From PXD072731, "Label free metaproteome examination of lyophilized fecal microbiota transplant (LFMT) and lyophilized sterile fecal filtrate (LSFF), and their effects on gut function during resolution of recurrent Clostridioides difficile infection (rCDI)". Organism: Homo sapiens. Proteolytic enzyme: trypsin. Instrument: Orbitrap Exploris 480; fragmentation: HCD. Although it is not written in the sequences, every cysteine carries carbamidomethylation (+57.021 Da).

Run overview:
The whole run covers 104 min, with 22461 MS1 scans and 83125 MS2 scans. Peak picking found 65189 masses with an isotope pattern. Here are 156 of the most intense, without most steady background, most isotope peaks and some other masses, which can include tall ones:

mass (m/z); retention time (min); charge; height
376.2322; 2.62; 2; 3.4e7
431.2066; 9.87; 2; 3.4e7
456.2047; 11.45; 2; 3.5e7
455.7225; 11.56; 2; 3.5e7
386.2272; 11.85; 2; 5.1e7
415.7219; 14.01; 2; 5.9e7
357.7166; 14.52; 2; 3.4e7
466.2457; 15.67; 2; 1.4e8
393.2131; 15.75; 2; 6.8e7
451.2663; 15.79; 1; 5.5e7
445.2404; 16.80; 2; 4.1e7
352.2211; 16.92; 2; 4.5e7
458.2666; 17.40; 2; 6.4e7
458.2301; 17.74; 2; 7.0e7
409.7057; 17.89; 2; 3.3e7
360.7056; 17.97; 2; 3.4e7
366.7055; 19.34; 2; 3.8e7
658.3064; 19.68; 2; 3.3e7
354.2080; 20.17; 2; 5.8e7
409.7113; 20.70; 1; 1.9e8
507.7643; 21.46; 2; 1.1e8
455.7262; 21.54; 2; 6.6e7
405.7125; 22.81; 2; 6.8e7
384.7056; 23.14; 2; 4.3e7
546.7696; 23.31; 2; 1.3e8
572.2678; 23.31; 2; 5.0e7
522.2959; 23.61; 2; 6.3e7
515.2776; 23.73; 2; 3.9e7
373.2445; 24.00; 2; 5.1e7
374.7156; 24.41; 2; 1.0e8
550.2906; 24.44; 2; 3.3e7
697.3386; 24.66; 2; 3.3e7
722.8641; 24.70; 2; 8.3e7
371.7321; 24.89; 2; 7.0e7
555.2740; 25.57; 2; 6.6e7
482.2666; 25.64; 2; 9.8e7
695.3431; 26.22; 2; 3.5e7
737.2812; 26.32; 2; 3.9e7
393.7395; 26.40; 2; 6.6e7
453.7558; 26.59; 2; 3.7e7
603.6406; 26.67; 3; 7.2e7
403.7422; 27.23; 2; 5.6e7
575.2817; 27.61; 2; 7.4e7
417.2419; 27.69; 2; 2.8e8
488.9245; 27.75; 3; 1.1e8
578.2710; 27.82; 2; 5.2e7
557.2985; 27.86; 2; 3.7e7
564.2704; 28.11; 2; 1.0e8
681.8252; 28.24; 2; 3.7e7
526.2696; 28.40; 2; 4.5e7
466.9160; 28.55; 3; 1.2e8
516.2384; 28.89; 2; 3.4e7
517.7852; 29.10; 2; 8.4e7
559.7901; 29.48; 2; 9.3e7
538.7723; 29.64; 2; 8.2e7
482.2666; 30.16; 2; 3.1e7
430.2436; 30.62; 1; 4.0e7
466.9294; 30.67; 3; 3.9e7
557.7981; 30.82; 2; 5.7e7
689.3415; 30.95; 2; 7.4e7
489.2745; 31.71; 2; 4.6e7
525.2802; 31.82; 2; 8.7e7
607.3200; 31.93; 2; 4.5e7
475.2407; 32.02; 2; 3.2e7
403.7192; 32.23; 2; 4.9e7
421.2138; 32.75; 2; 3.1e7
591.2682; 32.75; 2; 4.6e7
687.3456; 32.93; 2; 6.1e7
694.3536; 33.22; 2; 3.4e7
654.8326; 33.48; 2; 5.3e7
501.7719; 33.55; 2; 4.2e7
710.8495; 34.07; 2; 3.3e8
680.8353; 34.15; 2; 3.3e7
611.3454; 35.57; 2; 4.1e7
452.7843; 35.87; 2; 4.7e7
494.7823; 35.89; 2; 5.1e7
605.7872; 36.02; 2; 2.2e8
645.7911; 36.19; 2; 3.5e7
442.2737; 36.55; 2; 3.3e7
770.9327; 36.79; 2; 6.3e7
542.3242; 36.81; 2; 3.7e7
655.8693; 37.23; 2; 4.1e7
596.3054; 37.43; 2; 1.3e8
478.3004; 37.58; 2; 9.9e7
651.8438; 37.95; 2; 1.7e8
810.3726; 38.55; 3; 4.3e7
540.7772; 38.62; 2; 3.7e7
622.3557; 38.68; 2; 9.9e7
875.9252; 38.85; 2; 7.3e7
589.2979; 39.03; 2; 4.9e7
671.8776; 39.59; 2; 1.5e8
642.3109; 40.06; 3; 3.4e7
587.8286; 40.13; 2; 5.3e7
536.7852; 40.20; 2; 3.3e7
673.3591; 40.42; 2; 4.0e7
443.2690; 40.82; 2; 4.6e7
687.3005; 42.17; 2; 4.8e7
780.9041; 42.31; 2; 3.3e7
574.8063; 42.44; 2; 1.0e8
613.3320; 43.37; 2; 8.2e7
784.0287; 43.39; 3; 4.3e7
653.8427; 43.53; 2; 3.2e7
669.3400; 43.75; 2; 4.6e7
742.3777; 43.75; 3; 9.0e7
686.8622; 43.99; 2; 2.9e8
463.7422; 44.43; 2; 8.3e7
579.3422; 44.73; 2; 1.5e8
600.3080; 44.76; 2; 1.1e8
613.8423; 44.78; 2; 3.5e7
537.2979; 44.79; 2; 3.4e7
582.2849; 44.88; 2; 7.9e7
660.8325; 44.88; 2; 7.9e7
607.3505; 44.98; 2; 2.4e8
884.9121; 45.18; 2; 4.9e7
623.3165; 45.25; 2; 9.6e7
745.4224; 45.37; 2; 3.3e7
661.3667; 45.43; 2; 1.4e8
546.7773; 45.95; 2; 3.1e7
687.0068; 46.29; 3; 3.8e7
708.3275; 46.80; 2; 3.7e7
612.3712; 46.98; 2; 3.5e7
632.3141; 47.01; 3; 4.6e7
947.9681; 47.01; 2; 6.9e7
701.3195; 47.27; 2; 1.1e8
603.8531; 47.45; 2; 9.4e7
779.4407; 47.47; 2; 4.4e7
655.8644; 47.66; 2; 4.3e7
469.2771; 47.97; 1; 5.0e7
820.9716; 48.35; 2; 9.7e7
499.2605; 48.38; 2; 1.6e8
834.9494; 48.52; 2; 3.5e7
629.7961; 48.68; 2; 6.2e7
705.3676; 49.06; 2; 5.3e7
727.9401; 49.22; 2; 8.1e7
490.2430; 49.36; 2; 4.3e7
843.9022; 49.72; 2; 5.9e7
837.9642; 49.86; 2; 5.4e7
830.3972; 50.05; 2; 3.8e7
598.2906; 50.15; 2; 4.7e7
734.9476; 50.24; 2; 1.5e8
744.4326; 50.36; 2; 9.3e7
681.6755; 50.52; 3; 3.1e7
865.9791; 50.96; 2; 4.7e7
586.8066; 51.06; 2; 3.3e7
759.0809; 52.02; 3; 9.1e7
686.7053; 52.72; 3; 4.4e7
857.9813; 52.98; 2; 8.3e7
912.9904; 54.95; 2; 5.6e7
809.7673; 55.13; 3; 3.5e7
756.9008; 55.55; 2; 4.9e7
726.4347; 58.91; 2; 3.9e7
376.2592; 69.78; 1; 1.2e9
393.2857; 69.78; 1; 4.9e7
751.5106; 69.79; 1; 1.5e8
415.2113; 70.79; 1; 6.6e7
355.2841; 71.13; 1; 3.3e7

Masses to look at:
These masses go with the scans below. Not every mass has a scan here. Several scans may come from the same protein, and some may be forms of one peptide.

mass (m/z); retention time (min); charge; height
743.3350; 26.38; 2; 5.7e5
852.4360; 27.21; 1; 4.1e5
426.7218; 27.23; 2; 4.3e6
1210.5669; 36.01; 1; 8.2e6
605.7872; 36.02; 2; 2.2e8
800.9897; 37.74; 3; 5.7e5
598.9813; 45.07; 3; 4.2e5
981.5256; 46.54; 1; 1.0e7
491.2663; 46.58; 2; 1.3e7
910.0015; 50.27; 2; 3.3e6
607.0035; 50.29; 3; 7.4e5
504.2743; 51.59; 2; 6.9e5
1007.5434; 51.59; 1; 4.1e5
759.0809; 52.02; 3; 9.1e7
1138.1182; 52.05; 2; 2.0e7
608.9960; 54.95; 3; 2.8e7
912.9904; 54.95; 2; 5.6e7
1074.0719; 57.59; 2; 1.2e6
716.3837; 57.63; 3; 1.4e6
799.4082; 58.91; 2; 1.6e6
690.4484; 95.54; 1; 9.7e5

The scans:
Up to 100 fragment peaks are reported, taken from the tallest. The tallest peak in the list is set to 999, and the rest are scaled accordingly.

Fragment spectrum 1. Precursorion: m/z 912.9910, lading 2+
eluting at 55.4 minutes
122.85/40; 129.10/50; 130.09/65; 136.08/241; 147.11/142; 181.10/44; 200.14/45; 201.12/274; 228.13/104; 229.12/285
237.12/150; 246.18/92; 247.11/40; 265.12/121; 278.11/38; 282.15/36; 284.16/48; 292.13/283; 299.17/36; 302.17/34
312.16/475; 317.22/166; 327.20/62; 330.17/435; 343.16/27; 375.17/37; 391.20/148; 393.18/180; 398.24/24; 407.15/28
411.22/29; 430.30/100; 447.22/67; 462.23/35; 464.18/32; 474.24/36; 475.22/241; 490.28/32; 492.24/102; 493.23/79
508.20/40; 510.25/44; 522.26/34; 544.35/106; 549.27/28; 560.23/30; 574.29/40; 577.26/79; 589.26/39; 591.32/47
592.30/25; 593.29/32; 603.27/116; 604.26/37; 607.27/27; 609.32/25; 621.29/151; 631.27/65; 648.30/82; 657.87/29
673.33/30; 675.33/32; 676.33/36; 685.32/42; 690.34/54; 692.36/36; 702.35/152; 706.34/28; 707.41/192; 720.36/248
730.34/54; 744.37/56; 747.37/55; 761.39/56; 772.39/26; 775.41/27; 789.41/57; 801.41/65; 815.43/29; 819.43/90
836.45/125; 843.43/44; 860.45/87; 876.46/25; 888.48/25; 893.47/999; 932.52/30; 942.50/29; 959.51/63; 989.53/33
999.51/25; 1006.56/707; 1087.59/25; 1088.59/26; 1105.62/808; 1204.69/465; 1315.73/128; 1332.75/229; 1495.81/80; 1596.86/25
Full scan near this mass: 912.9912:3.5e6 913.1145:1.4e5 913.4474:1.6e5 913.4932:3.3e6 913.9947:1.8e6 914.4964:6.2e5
Fragment matches: 147.11 is y1 +K | 246.18 is y2 +V | 317.22 is y3 +A | 430.30 is y4 +L | 544.35 is y5 +N | 707.41 is y6 +Y | 836.45 is y7 +E | 893.47 is y8 +G | 1006.56 is y9 +L | 1105.62 is y10 +V | 1204.69 is y11 +V | 1332.75 is y12 +Q | 1495.81 is y13 +Y | 1596.86 is y14 +T | 229.12 is b2 +DL | 330.17 is b3 +T | 493.23 is b4 +Y | 621.29 is b5 +Q | 720.36 is b6 +V | 819.43 is b7 +V | 989.53 is b9 +LG | 129.10 is y1-H2O | 130.09 is y1-NH3 | 1088.59 is y10-NH3 | 1315.73 is y12-NH3 | 657.87 is y12-H2O 2+ | 312.16 is b3-H2O | 475.22 is b4-H2O | 603.27 is b5-H2O | 604.26 is b5-NH3 | 702.35 is b6-H2O | 801.41 is b7-H2O | 201.12 is a2 | 302.17 is a3 | 593.29 is a5 | 692.36 is a6 | 200.14 is int(QV-CO) | 228.13 is int(QV) | 237.12 is int(TY-CO) | 247.11 is int(TY-H2O) | 265.12 is int(TY) | 278.11 is int(YN) | 292.13 is int(YQ) | 299.17 is int(NLA) | 327.20 is int(QVV) | 375.17 is int(TYQ-H2O) | 391.20 is int(YQV) | 393.18 is int(TYQ) | 398.24 is int(NLAV) | 407.15 is int(EYN) | 462.23 is int(YNLA) | 464.18 is int(GEYN) | 492.24 is int(TYQV) | 136.08 is Y immonium
Assignment: DLTYQVVLGEYNLAVK (prob. 99%)
From: Chymotrypsin-like elastase family member 3A (CELA3A, P09093)

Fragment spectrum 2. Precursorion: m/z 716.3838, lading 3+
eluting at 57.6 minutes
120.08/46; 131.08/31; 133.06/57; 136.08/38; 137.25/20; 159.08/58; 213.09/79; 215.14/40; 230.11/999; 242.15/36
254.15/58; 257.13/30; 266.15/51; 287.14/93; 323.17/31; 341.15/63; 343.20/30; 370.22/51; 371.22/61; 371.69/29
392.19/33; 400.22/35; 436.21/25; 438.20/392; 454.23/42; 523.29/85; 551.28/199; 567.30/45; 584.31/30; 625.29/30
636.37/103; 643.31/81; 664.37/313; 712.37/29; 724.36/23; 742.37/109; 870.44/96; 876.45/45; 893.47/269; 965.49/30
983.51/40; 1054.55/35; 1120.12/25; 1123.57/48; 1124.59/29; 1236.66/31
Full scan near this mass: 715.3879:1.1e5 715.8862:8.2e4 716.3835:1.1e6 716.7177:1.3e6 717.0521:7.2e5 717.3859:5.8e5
Fragment matches: 133.06 is y1 +N | 230.11 is y2 +P | 343.20 is y3 +L | 893.47 is y9 | 159.08 is b2 +SA | 287.14 is b3 +Q | 400.22 is b4 +L | 643.31 is b7 +GDA | 742.37 is b8 +V | 870.44 is b9 +Q | 983.51 is b10 +L | 1054.55 is b11 +A | 213.09 is y2-NH3 | 876.45 is y9-NH3 | 625.29 is b7-H2O | 724.36 is b8-H2O | 965.49 is b10-H2O | 1123.57 is b12-H2O | 1236.66 is b13-H2O | 131.08 is a2 | 242.15 is int(QL) | 266.15 is int(PPA) | 323.17 is int(PPAG) | 341.15 is int(PAGD) | 438.20 is int(PPAGD) | 454.23 is int(PAGDI) | 551.28 is int(PPAGDI)
Assignment: SAQLGDAVQLASLPPAGDILPN (prob. 99%)
From: Chymotrypsin-like elastase family member 3A (CELA3A, P09093) (or a close relative)

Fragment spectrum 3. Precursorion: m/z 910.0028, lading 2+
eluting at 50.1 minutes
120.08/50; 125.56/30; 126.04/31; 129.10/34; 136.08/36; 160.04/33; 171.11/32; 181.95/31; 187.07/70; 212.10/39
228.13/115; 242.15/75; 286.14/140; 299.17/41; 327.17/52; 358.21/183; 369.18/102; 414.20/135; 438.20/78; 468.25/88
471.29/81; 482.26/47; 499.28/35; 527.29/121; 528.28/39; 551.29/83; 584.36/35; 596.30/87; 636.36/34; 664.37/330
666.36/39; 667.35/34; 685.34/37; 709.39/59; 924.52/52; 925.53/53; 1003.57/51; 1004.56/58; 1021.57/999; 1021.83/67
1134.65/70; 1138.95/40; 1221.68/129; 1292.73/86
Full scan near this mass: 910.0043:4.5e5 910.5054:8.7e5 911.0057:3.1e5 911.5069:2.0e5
Fragment matches: 358.21 is y3 +PNK | 471.29 is y4 +L | 924.52 is y9 | 1021.57 is y10 +P | 1134.65 is y11 +L | 1221.68 is y12 +S | 1292.73 is y13 +A | 187.07 is b2 +DA | 286.14 is b3 +V | 414.20 is b4 +Q | 527.29 is b5 +L | 685.34 is b7 +AS | 129.10 is y1-H2O | 1003.57 is y10-H2O | 667.35 is b7-H2O | 171.11 is int(AV) | 212.10 is int(PN) | 228.13 is int(VQ) | 242.15 is int(QL) | 299.17 is int(AVQ) | 438.20 is int(PPAGD) | 925.53 is y9 M+1
Assignment: DAVQLASLPPAGDILPNK (prob. 99%)
From: Chymotrypsin-like elastase family member 3A (CELA3A, P09093)

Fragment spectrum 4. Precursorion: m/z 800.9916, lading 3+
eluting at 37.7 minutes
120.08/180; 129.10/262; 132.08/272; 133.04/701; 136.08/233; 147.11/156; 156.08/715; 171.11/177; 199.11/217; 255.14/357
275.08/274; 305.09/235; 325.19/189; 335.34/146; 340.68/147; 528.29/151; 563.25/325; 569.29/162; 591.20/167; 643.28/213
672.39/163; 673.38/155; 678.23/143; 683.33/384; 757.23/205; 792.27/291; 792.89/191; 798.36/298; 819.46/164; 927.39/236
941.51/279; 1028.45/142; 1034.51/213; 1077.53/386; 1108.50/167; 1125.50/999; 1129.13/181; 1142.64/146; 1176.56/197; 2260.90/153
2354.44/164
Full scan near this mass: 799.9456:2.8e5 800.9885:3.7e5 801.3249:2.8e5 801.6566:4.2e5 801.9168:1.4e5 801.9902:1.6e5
Fragment matches: 156.08 is y1 +H | 255.14 is y2 +V | 569.29 is y4 +WQ | 683.33 is y6 +GG | 798.36 is y7 +D | 927.39 is y8 +E | 1028.45 is y9 +T | 1125.50 is y10 +P | 563.25 is y10 2+ | 643.28 is y11 2+ +C | 305.09 is b3 +SGC | 678.23 is b7 | 792.27 is b9 +GG | 171.11 is int(PT-CO) | 199.11 is int(PT) | 275.08 is int(CN) | 325.19 is int(PLN) | 133.04 is C(cam) immonium
Assignment: SGCNGDSGGPLNCPTEDGGWQVH (prob. 99%)
From: Chymotrypsin-like elastase family member 3A (CELA3A, P09093) (or a close relative)

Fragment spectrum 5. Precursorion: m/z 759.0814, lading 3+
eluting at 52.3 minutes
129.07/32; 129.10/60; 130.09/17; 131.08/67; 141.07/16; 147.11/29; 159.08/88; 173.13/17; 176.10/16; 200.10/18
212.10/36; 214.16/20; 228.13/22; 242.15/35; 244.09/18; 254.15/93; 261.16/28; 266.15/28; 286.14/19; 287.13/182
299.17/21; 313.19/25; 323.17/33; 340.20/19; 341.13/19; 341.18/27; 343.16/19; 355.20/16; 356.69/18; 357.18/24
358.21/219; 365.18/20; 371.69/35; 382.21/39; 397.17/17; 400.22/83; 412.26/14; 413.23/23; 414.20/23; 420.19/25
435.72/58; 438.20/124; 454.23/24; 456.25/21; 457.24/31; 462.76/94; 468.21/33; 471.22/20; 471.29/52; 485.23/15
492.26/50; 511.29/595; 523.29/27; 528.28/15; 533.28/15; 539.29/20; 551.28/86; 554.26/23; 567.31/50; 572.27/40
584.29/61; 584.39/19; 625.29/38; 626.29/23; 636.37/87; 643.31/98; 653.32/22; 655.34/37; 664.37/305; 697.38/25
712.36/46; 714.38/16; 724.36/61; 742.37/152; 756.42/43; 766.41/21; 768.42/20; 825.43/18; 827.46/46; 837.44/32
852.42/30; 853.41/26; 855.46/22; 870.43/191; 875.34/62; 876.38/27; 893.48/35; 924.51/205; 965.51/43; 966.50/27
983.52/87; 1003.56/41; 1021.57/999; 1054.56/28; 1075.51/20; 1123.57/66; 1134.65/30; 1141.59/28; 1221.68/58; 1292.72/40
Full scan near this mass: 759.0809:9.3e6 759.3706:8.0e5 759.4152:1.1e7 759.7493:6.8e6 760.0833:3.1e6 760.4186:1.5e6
Relative to scan 2, the neutral mass is about 128.09 Da heavier. Shared peaks include that scan's b2, b3, b4, b7, b8, b9, b10 and b11. Shifted by that mass: that scan's y1 to 261.16 (y2 here), y2 to 358.21 (y3 here), y3 to 471.29 (y4 here), y9 to 1021.57 (y10 here).
Fragment matches: 147.11 is y1 +K | 261.16 is y2 +N | 131.08 is y2 2+ | 358.21 is y3 +P | 471.29 is y4 +L | 756.42 is y7 +GDI | 827.46 is y8 +A | 924.51 is y9 +P | 462.76 is y9 2+ | 1021.57 is y10 +P | 511.29 is y10 2+ | 1134.65 is y11 +L | 1221.68 is y12 +S | 1292.72 is y13 +A | 159.08 is b2 +SA | 287.13 is b3 +Q | 400.22 is b4 +L | 457.24 is b5 +G | 572.27 is b6 +D | 643.31 is b7 +A | 742.37 is b8 +V | 870.43 is b9 +Q | 983.52 is b10 +L | 1054.56 is b11 +A | 1141.59 is b12 +S | 129.10 is y1-H2O | 130.09 is y1-NH3 | 340.20 is y3-H2O | 341.18 is y3-NH3 | 1003.56 is y10-H2O | 141.07 is b2-H2O | 382.21 is b4-H2O | 554.26 is b6-H2O | 625.29 is b7-H2O | 724.36 is b8-H2O | 852.42 is b9-H2O | 965.51 is b10-H2O | 1123.57 is b12-H2O | 714.38 is a8 | 129.07 is int(AG) | 200.10 is int(AQ) | 212.10 is int(PN) | 214.16 is int(QL-CO) | 228.13 is int(VQ) | 242.15 is int(QL) | 244.09 is int(GDA) | 266.15 is int(PPA) | 286.14 is int(LGD) | 299.17 is int(QLG) | 313.19 is int(AQL) | 323.17 is int(PPAG) | 343.16 is int(GDAV) | 357.18 is int(LGDA) | 412.26 is int(AVQL) | 414.20 is int(QLGD) | 438.20 is int(PPAGD) | 454.23 is int(PAGDI) | 551.28 is int(PPAGDI)
Assignment: SAQLGDAVQLASLPPAGDILPNK (prob. 99%)
From: Chymotrypsin-like elastase family member 3A (CELA3A, P09093)

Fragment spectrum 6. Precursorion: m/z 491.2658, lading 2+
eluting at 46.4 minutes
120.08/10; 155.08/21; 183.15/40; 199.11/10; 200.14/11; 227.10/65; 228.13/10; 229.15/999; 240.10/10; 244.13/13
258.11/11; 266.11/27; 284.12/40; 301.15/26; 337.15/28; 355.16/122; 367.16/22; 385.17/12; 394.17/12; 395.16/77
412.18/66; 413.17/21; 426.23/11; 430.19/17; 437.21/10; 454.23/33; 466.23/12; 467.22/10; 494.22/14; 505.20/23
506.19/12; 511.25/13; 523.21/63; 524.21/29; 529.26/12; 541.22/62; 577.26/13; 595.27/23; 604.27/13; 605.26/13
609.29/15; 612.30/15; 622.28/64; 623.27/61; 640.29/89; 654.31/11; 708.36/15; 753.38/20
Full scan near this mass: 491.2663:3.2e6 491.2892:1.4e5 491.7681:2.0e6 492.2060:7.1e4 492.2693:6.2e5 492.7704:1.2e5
Fragment matches: 229.15 is y2 +PI | 284.12 is b3 +EGP | 413.17 is b4 +E | 541.22 is b5 +Q | 640.29 is b6 +V | 753.38 is b7 +I | 266.11 is b3-H2O | 395.16 is b4-H2O | 523.21 is b5-H2O | 524.21 is b5-NH3 | 622.28 is b6-H2O | 623.27 is b6-NH3 | 612.30 is a6 | 155.08 is int(GP) | 199.11 is int(PE-CO) | 200.14 is int(QV-CO) | 227.10 is int(PE) | 228.13 is int(QV) | 240.10 is int(EQ-H2O) | 258.11 is int(EQ) | 337.15 is int(PEQ-H2O) | 355.16 is int(PEQ) | 412.18 is int(GPEQ) | 454.23 is int(PEQV)
Assignment: EGPEQVIPI (prob. 98%)
From: Chymotrypsin-like elastase family member 3A (CELA3A, P09093) (or a close relative)

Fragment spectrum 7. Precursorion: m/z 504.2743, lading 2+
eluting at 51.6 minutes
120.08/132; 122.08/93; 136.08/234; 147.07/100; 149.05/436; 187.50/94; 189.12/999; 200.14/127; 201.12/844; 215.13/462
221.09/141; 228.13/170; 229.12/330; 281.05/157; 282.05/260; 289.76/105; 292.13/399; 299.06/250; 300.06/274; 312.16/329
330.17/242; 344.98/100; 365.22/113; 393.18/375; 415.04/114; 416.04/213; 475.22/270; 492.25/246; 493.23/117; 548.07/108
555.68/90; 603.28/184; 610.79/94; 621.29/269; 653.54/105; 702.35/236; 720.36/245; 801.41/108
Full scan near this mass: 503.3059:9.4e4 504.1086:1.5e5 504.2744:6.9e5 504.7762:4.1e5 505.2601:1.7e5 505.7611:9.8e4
Relative to scan 1, the neutral mass is about 817.43 Da lighter. Recurring here: scan 1's b2, b3, b4, b5 and b6. Moved by the same mass: scan 1's y9 to 189.12 (y2 here).
Fragment matches: 189.12 is y2 +LG | 229.12 is b2 +DL | 330.17 is b3 +T | 493.23 is b4 +Y | 621.29 is b5 +Q | 720.36 is b6 +V | 312.16 is b3-H2O | 475.22 is b4-H2O | 603.28 is b5-H2O | 702.35 is b6-H2O | 801.41 is b7-H2O | 201.12 is a2 | 200.14 is int(QV-CO) | 228.13 is int(QV) | 292.13 is int(YQ) | 393.18 is int(TYQ) | 492.25 is int(TYQV) | 136.08 is Y immonium
Assignment: DLTYQVVLG (prob. 99%)
From: Chymotrypsin-like elastase family member 3A (CELA3A, P09093)

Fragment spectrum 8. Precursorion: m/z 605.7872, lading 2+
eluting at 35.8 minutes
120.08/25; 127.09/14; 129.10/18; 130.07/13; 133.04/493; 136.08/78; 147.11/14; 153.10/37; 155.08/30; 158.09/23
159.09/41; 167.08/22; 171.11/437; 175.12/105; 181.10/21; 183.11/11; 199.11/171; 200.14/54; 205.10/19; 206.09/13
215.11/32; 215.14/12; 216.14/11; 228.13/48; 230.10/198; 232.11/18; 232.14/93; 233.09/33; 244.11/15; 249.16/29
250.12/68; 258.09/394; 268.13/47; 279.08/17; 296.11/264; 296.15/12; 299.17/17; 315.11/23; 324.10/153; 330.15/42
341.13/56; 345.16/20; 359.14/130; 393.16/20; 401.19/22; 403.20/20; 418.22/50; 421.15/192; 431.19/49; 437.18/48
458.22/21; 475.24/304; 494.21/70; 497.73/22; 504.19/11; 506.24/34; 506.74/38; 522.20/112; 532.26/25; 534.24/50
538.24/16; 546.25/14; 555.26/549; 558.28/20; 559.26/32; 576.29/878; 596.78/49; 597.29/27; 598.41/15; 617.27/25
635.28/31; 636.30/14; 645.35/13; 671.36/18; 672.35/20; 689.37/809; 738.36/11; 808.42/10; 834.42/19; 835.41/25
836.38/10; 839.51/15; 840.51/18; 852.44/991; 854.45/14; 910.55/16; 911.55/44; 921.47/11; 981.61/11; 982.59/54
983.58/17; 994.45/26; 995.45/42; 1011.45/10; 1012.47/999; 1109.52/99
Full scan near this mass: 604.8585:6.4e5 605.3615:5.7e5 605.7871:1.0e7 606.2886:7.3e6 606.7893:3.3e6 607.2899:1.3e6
Fragment matches: 175.12 is y1 +R | 232.14 is y2 +G | 418.22 is y3 +W | 475.24 is y4 +G | 576.29 is y5 +T | 689.37 is y6 +I | 852.44 is y7 +Y | 1012.47 is y8 +C | 506.74 is y8 2+ | 1109.52 is y9 +P | 555.26 is y9 2+ | 199.11 is b2 +TP | 359.14 is b3 +C | 522.20 is b4 +Y | 635.28 is b5 +I | 158.09 is y1-NH3 | 215.11 is y2-NH3 | 401.19 is y3-NH3 | 458.22 is y4-NH3 | 558.28 is y5-H2O | 559.26 is y5-NH3 | 671.36 is y6-H2O | 672.35 is y6-NH3 | 834.42 is y7-H2O | 835.41 is y7-NH3 | 995.45 is y8-NH3 | 497.73 is y8-H2O 2+ | 546.25 is y9-H2O 2+ | 181.10 is b2-H2O | 341.13 is b3-H2O | 504.19 is b4-H2O | 617.27 is b5-H2O | 171.11 is a2 | 494.21 is a4 | 596.78 is parent-H2O 2+ | 215.14 is int(IT) | 230.10 is int(PC-CO) | 244.11 is int(GW) | 258.09 is int(PC) | 296.11 is int(CY-CO) | 324.10 is int(CY) | 345.16 is int(TGW) | 421.15 is int(PCY) | 437.18 is int(CYI) | 534.24 is int(PCYI) | 538.24 is int(CYIT) | 133.04 is C(cam) immonium | 136.08 is Y immonium | 159.09 is W immonium
Assignment: TPCYITGWGR (prob. 99%)
From: Chymotrypsin-like elastase family member 3A (CELA3A, P09093) (or a close relative)

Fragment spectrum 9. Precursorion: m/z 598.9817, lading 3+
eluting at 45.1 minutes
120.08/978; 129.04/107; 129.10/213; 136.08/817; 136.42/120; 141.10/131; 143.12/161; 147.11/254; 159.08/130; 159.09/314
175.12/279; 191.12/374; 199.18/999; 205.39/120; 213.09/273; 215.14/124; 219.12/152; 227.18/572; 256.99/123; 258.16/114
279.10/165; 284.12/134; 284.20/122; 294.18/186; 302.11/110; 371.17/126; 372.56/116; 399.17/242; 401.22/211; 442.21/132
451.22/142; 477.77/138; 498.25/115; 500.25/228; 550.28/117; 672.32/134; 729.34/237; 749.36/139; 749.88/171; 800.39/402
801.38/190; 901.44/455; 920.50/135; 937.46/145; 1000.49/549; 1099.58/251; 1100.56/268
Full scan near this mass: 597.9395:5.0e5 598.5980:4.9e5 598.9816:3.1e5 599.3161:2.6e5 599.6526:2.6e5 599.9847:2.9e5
Fragment matches: 175.12 is y1 +R | 672.32 is y5 | 729.34 is y6 +G | 800.39 is y7 +A | 901.44 is y8 +T | 451.22 is y8 2+ | 1000.49 is y9 +V | 1099.58 is y10 +V | 550.28 is y10 2+ | 749.36 is y13 2+ +PDW | 227.18 is b2 +LI | 442.21 is y8-H2O 2+ | 199.18 is a2 | 213.09 is int(PD) | 284.12 is int(APD) | 302.11 is int(DW) | 399.17 is int(PDW) | 500.25 is int(DWVV) | 159.09 is W immonium
Assignment: LIAPDWVVTAGHCISR (prob. 99%)
From: Chymotrypsin-like elastase family member 3A (CELA3A, P09093)

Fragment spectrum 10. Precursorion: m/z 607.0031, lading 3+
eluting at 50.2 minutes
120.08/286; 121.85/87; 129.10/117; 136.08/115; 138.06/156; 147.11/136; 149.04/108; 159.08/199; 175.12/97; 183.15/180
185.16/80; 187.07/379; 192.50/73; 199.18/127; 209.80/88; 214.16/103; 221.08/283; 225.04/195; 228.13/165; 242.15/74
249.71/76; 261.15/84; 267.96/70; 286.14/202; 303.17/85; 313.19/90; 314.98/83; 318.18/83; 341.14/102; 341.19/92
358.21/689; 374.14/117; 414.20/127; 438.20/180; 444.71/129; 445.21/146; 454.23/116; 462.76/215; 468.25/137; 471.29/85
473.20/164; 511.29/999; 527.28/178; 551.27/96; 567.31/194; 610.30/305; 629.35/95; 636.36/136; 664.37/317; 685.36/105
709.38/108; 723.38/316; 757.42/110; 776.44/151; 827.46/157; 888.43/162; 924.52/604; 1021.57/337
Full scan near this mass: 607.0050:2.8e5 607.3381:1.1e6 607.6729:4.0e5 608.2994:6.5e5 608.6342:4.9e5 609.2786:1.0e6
The same neutral mass as scan 3, in a different charge state and at about the same time. Recurring here: scan 3's b3, b4, b5, b7, y3, y4, y9 and y10.
Fragment matches: 147.11 is y1 +K | 261.15 is y2 +N | 358.21 is y3 +P | 471.29 is y4 +L | 827.46 is y8 | 924.52 is y9 +P | 462.76 is y9 2+ | 1021.57 is y10 +P | 511.29 is y10 2+ | 187.07 is b2 +DA | 286.14 is b3 +V | 414.20 is b4 +Q | 527.28 is b5 +L | 685.36 is b7 +AS | 129.10 is y1-H2O | 341.19 is y3-NH3 | 159.08 is a2 | 228.13 is int(VQ) | 313.19 is int(QLA) | 438.20 is int(PPAGD) | 454.23 is int(PAGDI) | 567.31 is int(PAGDIL)
Assignment: DAVQLASLPPAGDILPNK (prob. 99%)
From: Chymotrypsin-like elastase family member 3A (CELA3A, P09093)

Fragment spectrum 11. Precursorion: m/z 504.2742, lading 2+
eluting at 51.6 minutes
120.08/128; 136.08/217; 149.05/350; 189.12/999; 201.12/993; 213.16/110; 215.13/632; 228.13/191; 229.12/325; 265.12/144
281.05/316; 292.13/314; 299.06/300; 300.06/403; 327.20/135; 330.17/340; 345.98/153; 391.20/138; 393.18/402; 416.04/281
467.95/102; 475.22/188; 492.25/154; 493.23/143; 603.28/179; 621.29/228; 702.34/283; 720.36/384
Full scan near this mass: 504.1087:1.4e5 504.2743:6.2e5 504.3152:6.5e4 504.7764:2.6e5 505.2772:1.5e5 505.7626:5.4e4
The same precursor as scan 7 and at about the same time. Shared peaks include scan 7's b2, b3, b4, b5, b6 and y2.
Fragment matches: 189.12 is y2 +LG | 229.12 is b2 +DL | 330.17 is b3 +T | 493.23 is b4 +Y | 621.29 is b5 +Q | 720.36 is b6 +V | 475.22 is b4-H2O | 603.28 is b5-H2O | 702.34 is b6-H2O | 201.12 is a2 | 213.16 is int(VL) | 228.13 is int(QV) | 265.12 is int(TY) | 292.13 is int(YQ) | 327.20 is int(QVV) | 393.18 is int(TYQ) | 492.25 is int(TYQV) | 136.08 is Y immonium
Assignment: DLTYQVVLG (prob. 99%)
From: Chymotrypsin-like elastase family member 3A (CELA3A, P09093)

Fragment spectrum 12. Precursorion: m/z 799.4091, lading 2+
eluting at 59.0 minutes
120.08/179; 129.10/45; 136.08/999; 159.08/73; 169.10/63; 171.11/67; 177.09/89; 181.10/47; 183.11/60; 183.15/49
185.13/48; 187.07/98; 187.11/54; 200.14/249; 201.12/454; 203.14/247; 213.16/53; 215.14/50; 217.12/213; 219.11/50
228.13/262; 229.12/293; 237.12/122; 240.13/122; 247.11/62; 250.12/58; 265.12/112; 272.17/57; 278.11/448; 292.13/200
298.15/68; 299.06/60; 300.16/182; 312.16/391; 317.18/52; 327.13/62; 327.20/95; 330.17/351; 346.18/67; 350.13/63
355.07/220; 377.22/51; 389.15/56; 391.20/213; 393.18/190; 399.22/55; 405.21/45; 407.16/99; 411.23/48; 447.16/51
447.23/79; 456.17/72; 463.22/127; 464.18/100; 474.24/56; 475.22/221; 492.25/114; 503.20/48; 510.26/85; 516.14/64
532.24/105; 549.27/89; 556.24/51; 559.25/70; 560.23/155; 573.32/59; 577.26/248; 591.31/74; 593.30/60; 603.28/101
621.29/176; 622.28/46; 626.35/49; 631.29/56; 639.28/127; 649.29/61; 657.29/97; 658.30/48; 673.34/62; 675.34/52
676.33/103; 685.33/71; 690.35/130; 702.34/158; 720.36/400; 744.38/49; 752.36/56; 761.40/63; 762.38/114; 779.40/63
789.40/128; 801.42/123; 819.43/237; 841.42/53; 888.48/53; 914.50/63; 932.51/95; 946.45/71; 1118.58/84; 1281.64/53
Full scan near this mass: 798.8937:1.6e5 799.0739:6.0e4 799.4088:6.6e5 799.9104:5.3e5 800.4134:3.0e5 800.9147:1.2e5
Compared with scan 1, this peptide measures about 227.16 Da lighter. Shared peaks include that scan's b2, b3, b5, b6 and b7. Moved by the same mass: scan 1's y4 to 203.14 (y2 here), y5 to 317.18 (y3 here), y9 to 779.40 (y7 here).
Fragment matches: 203.14 is y2 +LA | 317.18 is y3 +N | 779.40 is y7 | 229.12 is b2 +DL | 330.17 is b3 +T | 621.29 is b5 +YQ | 720.36 is b6 +V | 819.43 is b7 +V | 932.51 is b8 +L | 1118.58 is b10 +GE | 1281.64 is b11 +Y | 185.13 is y2-H2O | 300.16 is y3-NH3 | 463.22 is y4-NH3 | 649.29 is y6-NH3 | 312.16 is b3-H2O | 475.22 is b4-H2O | 603.28 is b5-H2O | 702.34 is b6-H2O | 801.42 is b7-H2O | 914.50 is b8-H2O | 201.12 is a2 | 159.08 is int(GE-CO) | 171.11 is int(LG) | 187.07 is int(GE) | 200.14 is int(QV-CO) | 213.16 is int(VL) | 215.14 is int(LT) | 228.13 is int(QV) | 237.12 is int(TY-CO) | 247.11 is int(TY-H2O) | 250.12 is int(YN-CO) | 265.12 is int(TY) | 278.11 is int(YN) | 327.20 is int(QVV) | 350.13 is int(GEY) | 389.15 is int(EYN-H2O) | 391.20 is int(YQV) | 393.18 is int(TYQ) | 399.22 is int(VLGE) | 407.16 is int(EYN) | 464.18 is int(GEYN) | 492.25 is int(TYQV) | 136.08 is Y immonium
Assignment: DLTYQVVLGEYNLA (prob. 99%)
From: Chymotrypsin-like elastase family member 3A (CELA3A, P09093)

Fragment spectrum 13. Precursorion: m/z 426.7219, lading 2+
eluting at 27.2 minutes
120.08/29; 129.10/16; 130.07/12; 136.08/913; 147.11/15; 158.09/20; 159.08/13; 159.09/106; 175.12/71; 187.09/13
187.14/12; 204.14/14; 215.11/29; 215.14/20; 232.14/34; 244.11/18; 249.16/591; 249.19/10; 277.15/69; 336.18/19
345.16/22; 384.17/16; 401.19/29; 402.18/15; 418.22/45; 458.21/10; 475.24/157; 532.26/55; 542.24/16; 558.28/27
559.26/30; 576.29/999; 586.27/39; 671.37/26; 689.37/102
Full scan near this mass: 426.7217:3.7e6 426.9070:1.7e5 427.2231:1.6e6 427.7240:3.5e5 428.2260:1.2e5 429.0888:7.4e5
Compared with scan 8, this peptide measures about 358.13 Da lighter. Shared peaks include scan 8's y1, y2, y3, y4, y5 and y6. Shifted by that mass: that scan's b5 to 277.15 (b2 here).
Fragment matches: 175.12 is y1 +R | 232.14 is y2 +G | 418.22 is y3 +W | 475.24 is y4 +G | 576.29 is y5 +T | 689.37 is y6 +I | 277.15 is b2 +YI | 158.09 is y1-NH3 | 215.11 is y2-NH3 | 401.19 is y3-NH3 | 458.21 is y4-NH3 | 558.28 is y5-H2O | 559.26 is y5-NH3 | 671.37 is y6-H2O | 336.18 is y6-H2O 2+ | 249.16 is a2 | 159.08 is int(TG) | 187.14 is int(IT-CO) | 215.14 is int(IT) | 244.11 is int(GW) | 345.16 is int(TGW) | 136.08 is Y immonium | 159.09 is W immonium
Assignment: YITGWGR (prob. 99%)
From: Chymotrypsin-like elastase family member 3A (CELA3A, P09093) (or a close relative)

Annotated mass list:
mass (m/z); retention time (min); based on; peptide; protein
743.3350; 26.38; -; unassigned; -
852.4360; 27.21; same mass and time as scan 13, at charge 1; YITGWGR; CELA3A (or a close relative)
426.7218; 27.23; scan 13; YITGWGR; CELA3A (or a close relative)
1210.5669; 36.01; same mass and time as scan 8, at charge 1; TPCYITGWGR; CELA3A (or a close relative)
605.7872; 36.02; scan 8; TPCYITGWGR; CELA3A (or a close relative)
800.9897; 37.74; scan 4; SGCNGDSGGPLNCPTEDGGWQVH; CELA3A (or a close relative)
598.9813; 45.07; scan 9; LIAPDWVVTAGHCISR; CELA3A
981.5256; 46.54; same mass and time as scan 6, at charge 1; EGPEQVIPI; CELA3A (or a close relative)
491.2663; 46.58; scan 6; EGPEQVIPI; CELA3A (or a close relative)
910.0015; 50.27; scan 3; DAVQLASLPPAGDILPNK; CELA3A
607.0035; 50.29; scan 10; DAVQLASLPPAGDILPNK; CELA3A
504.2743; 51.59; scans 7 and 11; DLTYQVVLG; CELA3A
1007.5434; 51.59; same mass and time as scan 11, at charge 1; DLTYQVVLG; CELA3A
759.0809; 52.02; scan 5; SAQLGDAVQLASLPPAGDILPNK; CELA3A
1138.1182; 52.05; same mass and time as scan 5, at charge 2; SAQLGDAVQLASLPPAGDILPNK; CELA3A
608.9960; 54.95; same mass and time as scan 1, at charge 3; DLTYQVVLGEYNLAVK; CELA3A
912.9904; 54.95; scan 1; DLTYQVVLGEYNLAVK; CELA3A
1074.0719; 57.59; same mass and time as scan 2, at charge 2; SAQLGDAVQLASLPPAGDILPN; CELA3A (or a close relative)
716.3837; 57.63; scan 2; SAQLGDAVQLASLPPAGDILPN; CELA3A (or a close relative)
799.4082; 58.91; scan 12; DLTYQVVLGEYNLA; CELA3A
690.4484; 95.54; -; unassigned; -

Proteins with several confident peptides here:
- Scans 1, 2, 3, 4, 5, 6, 7, 8, 9, 10, 11, 12 and 13: 11 peptides of Chymotrypsin-like elastase family member 3A (CELA3A, P09093). These scans cover residues 62-102, 132-164 and 211-233 of its 270 residues. 5 of the peptides could also come from a close relative.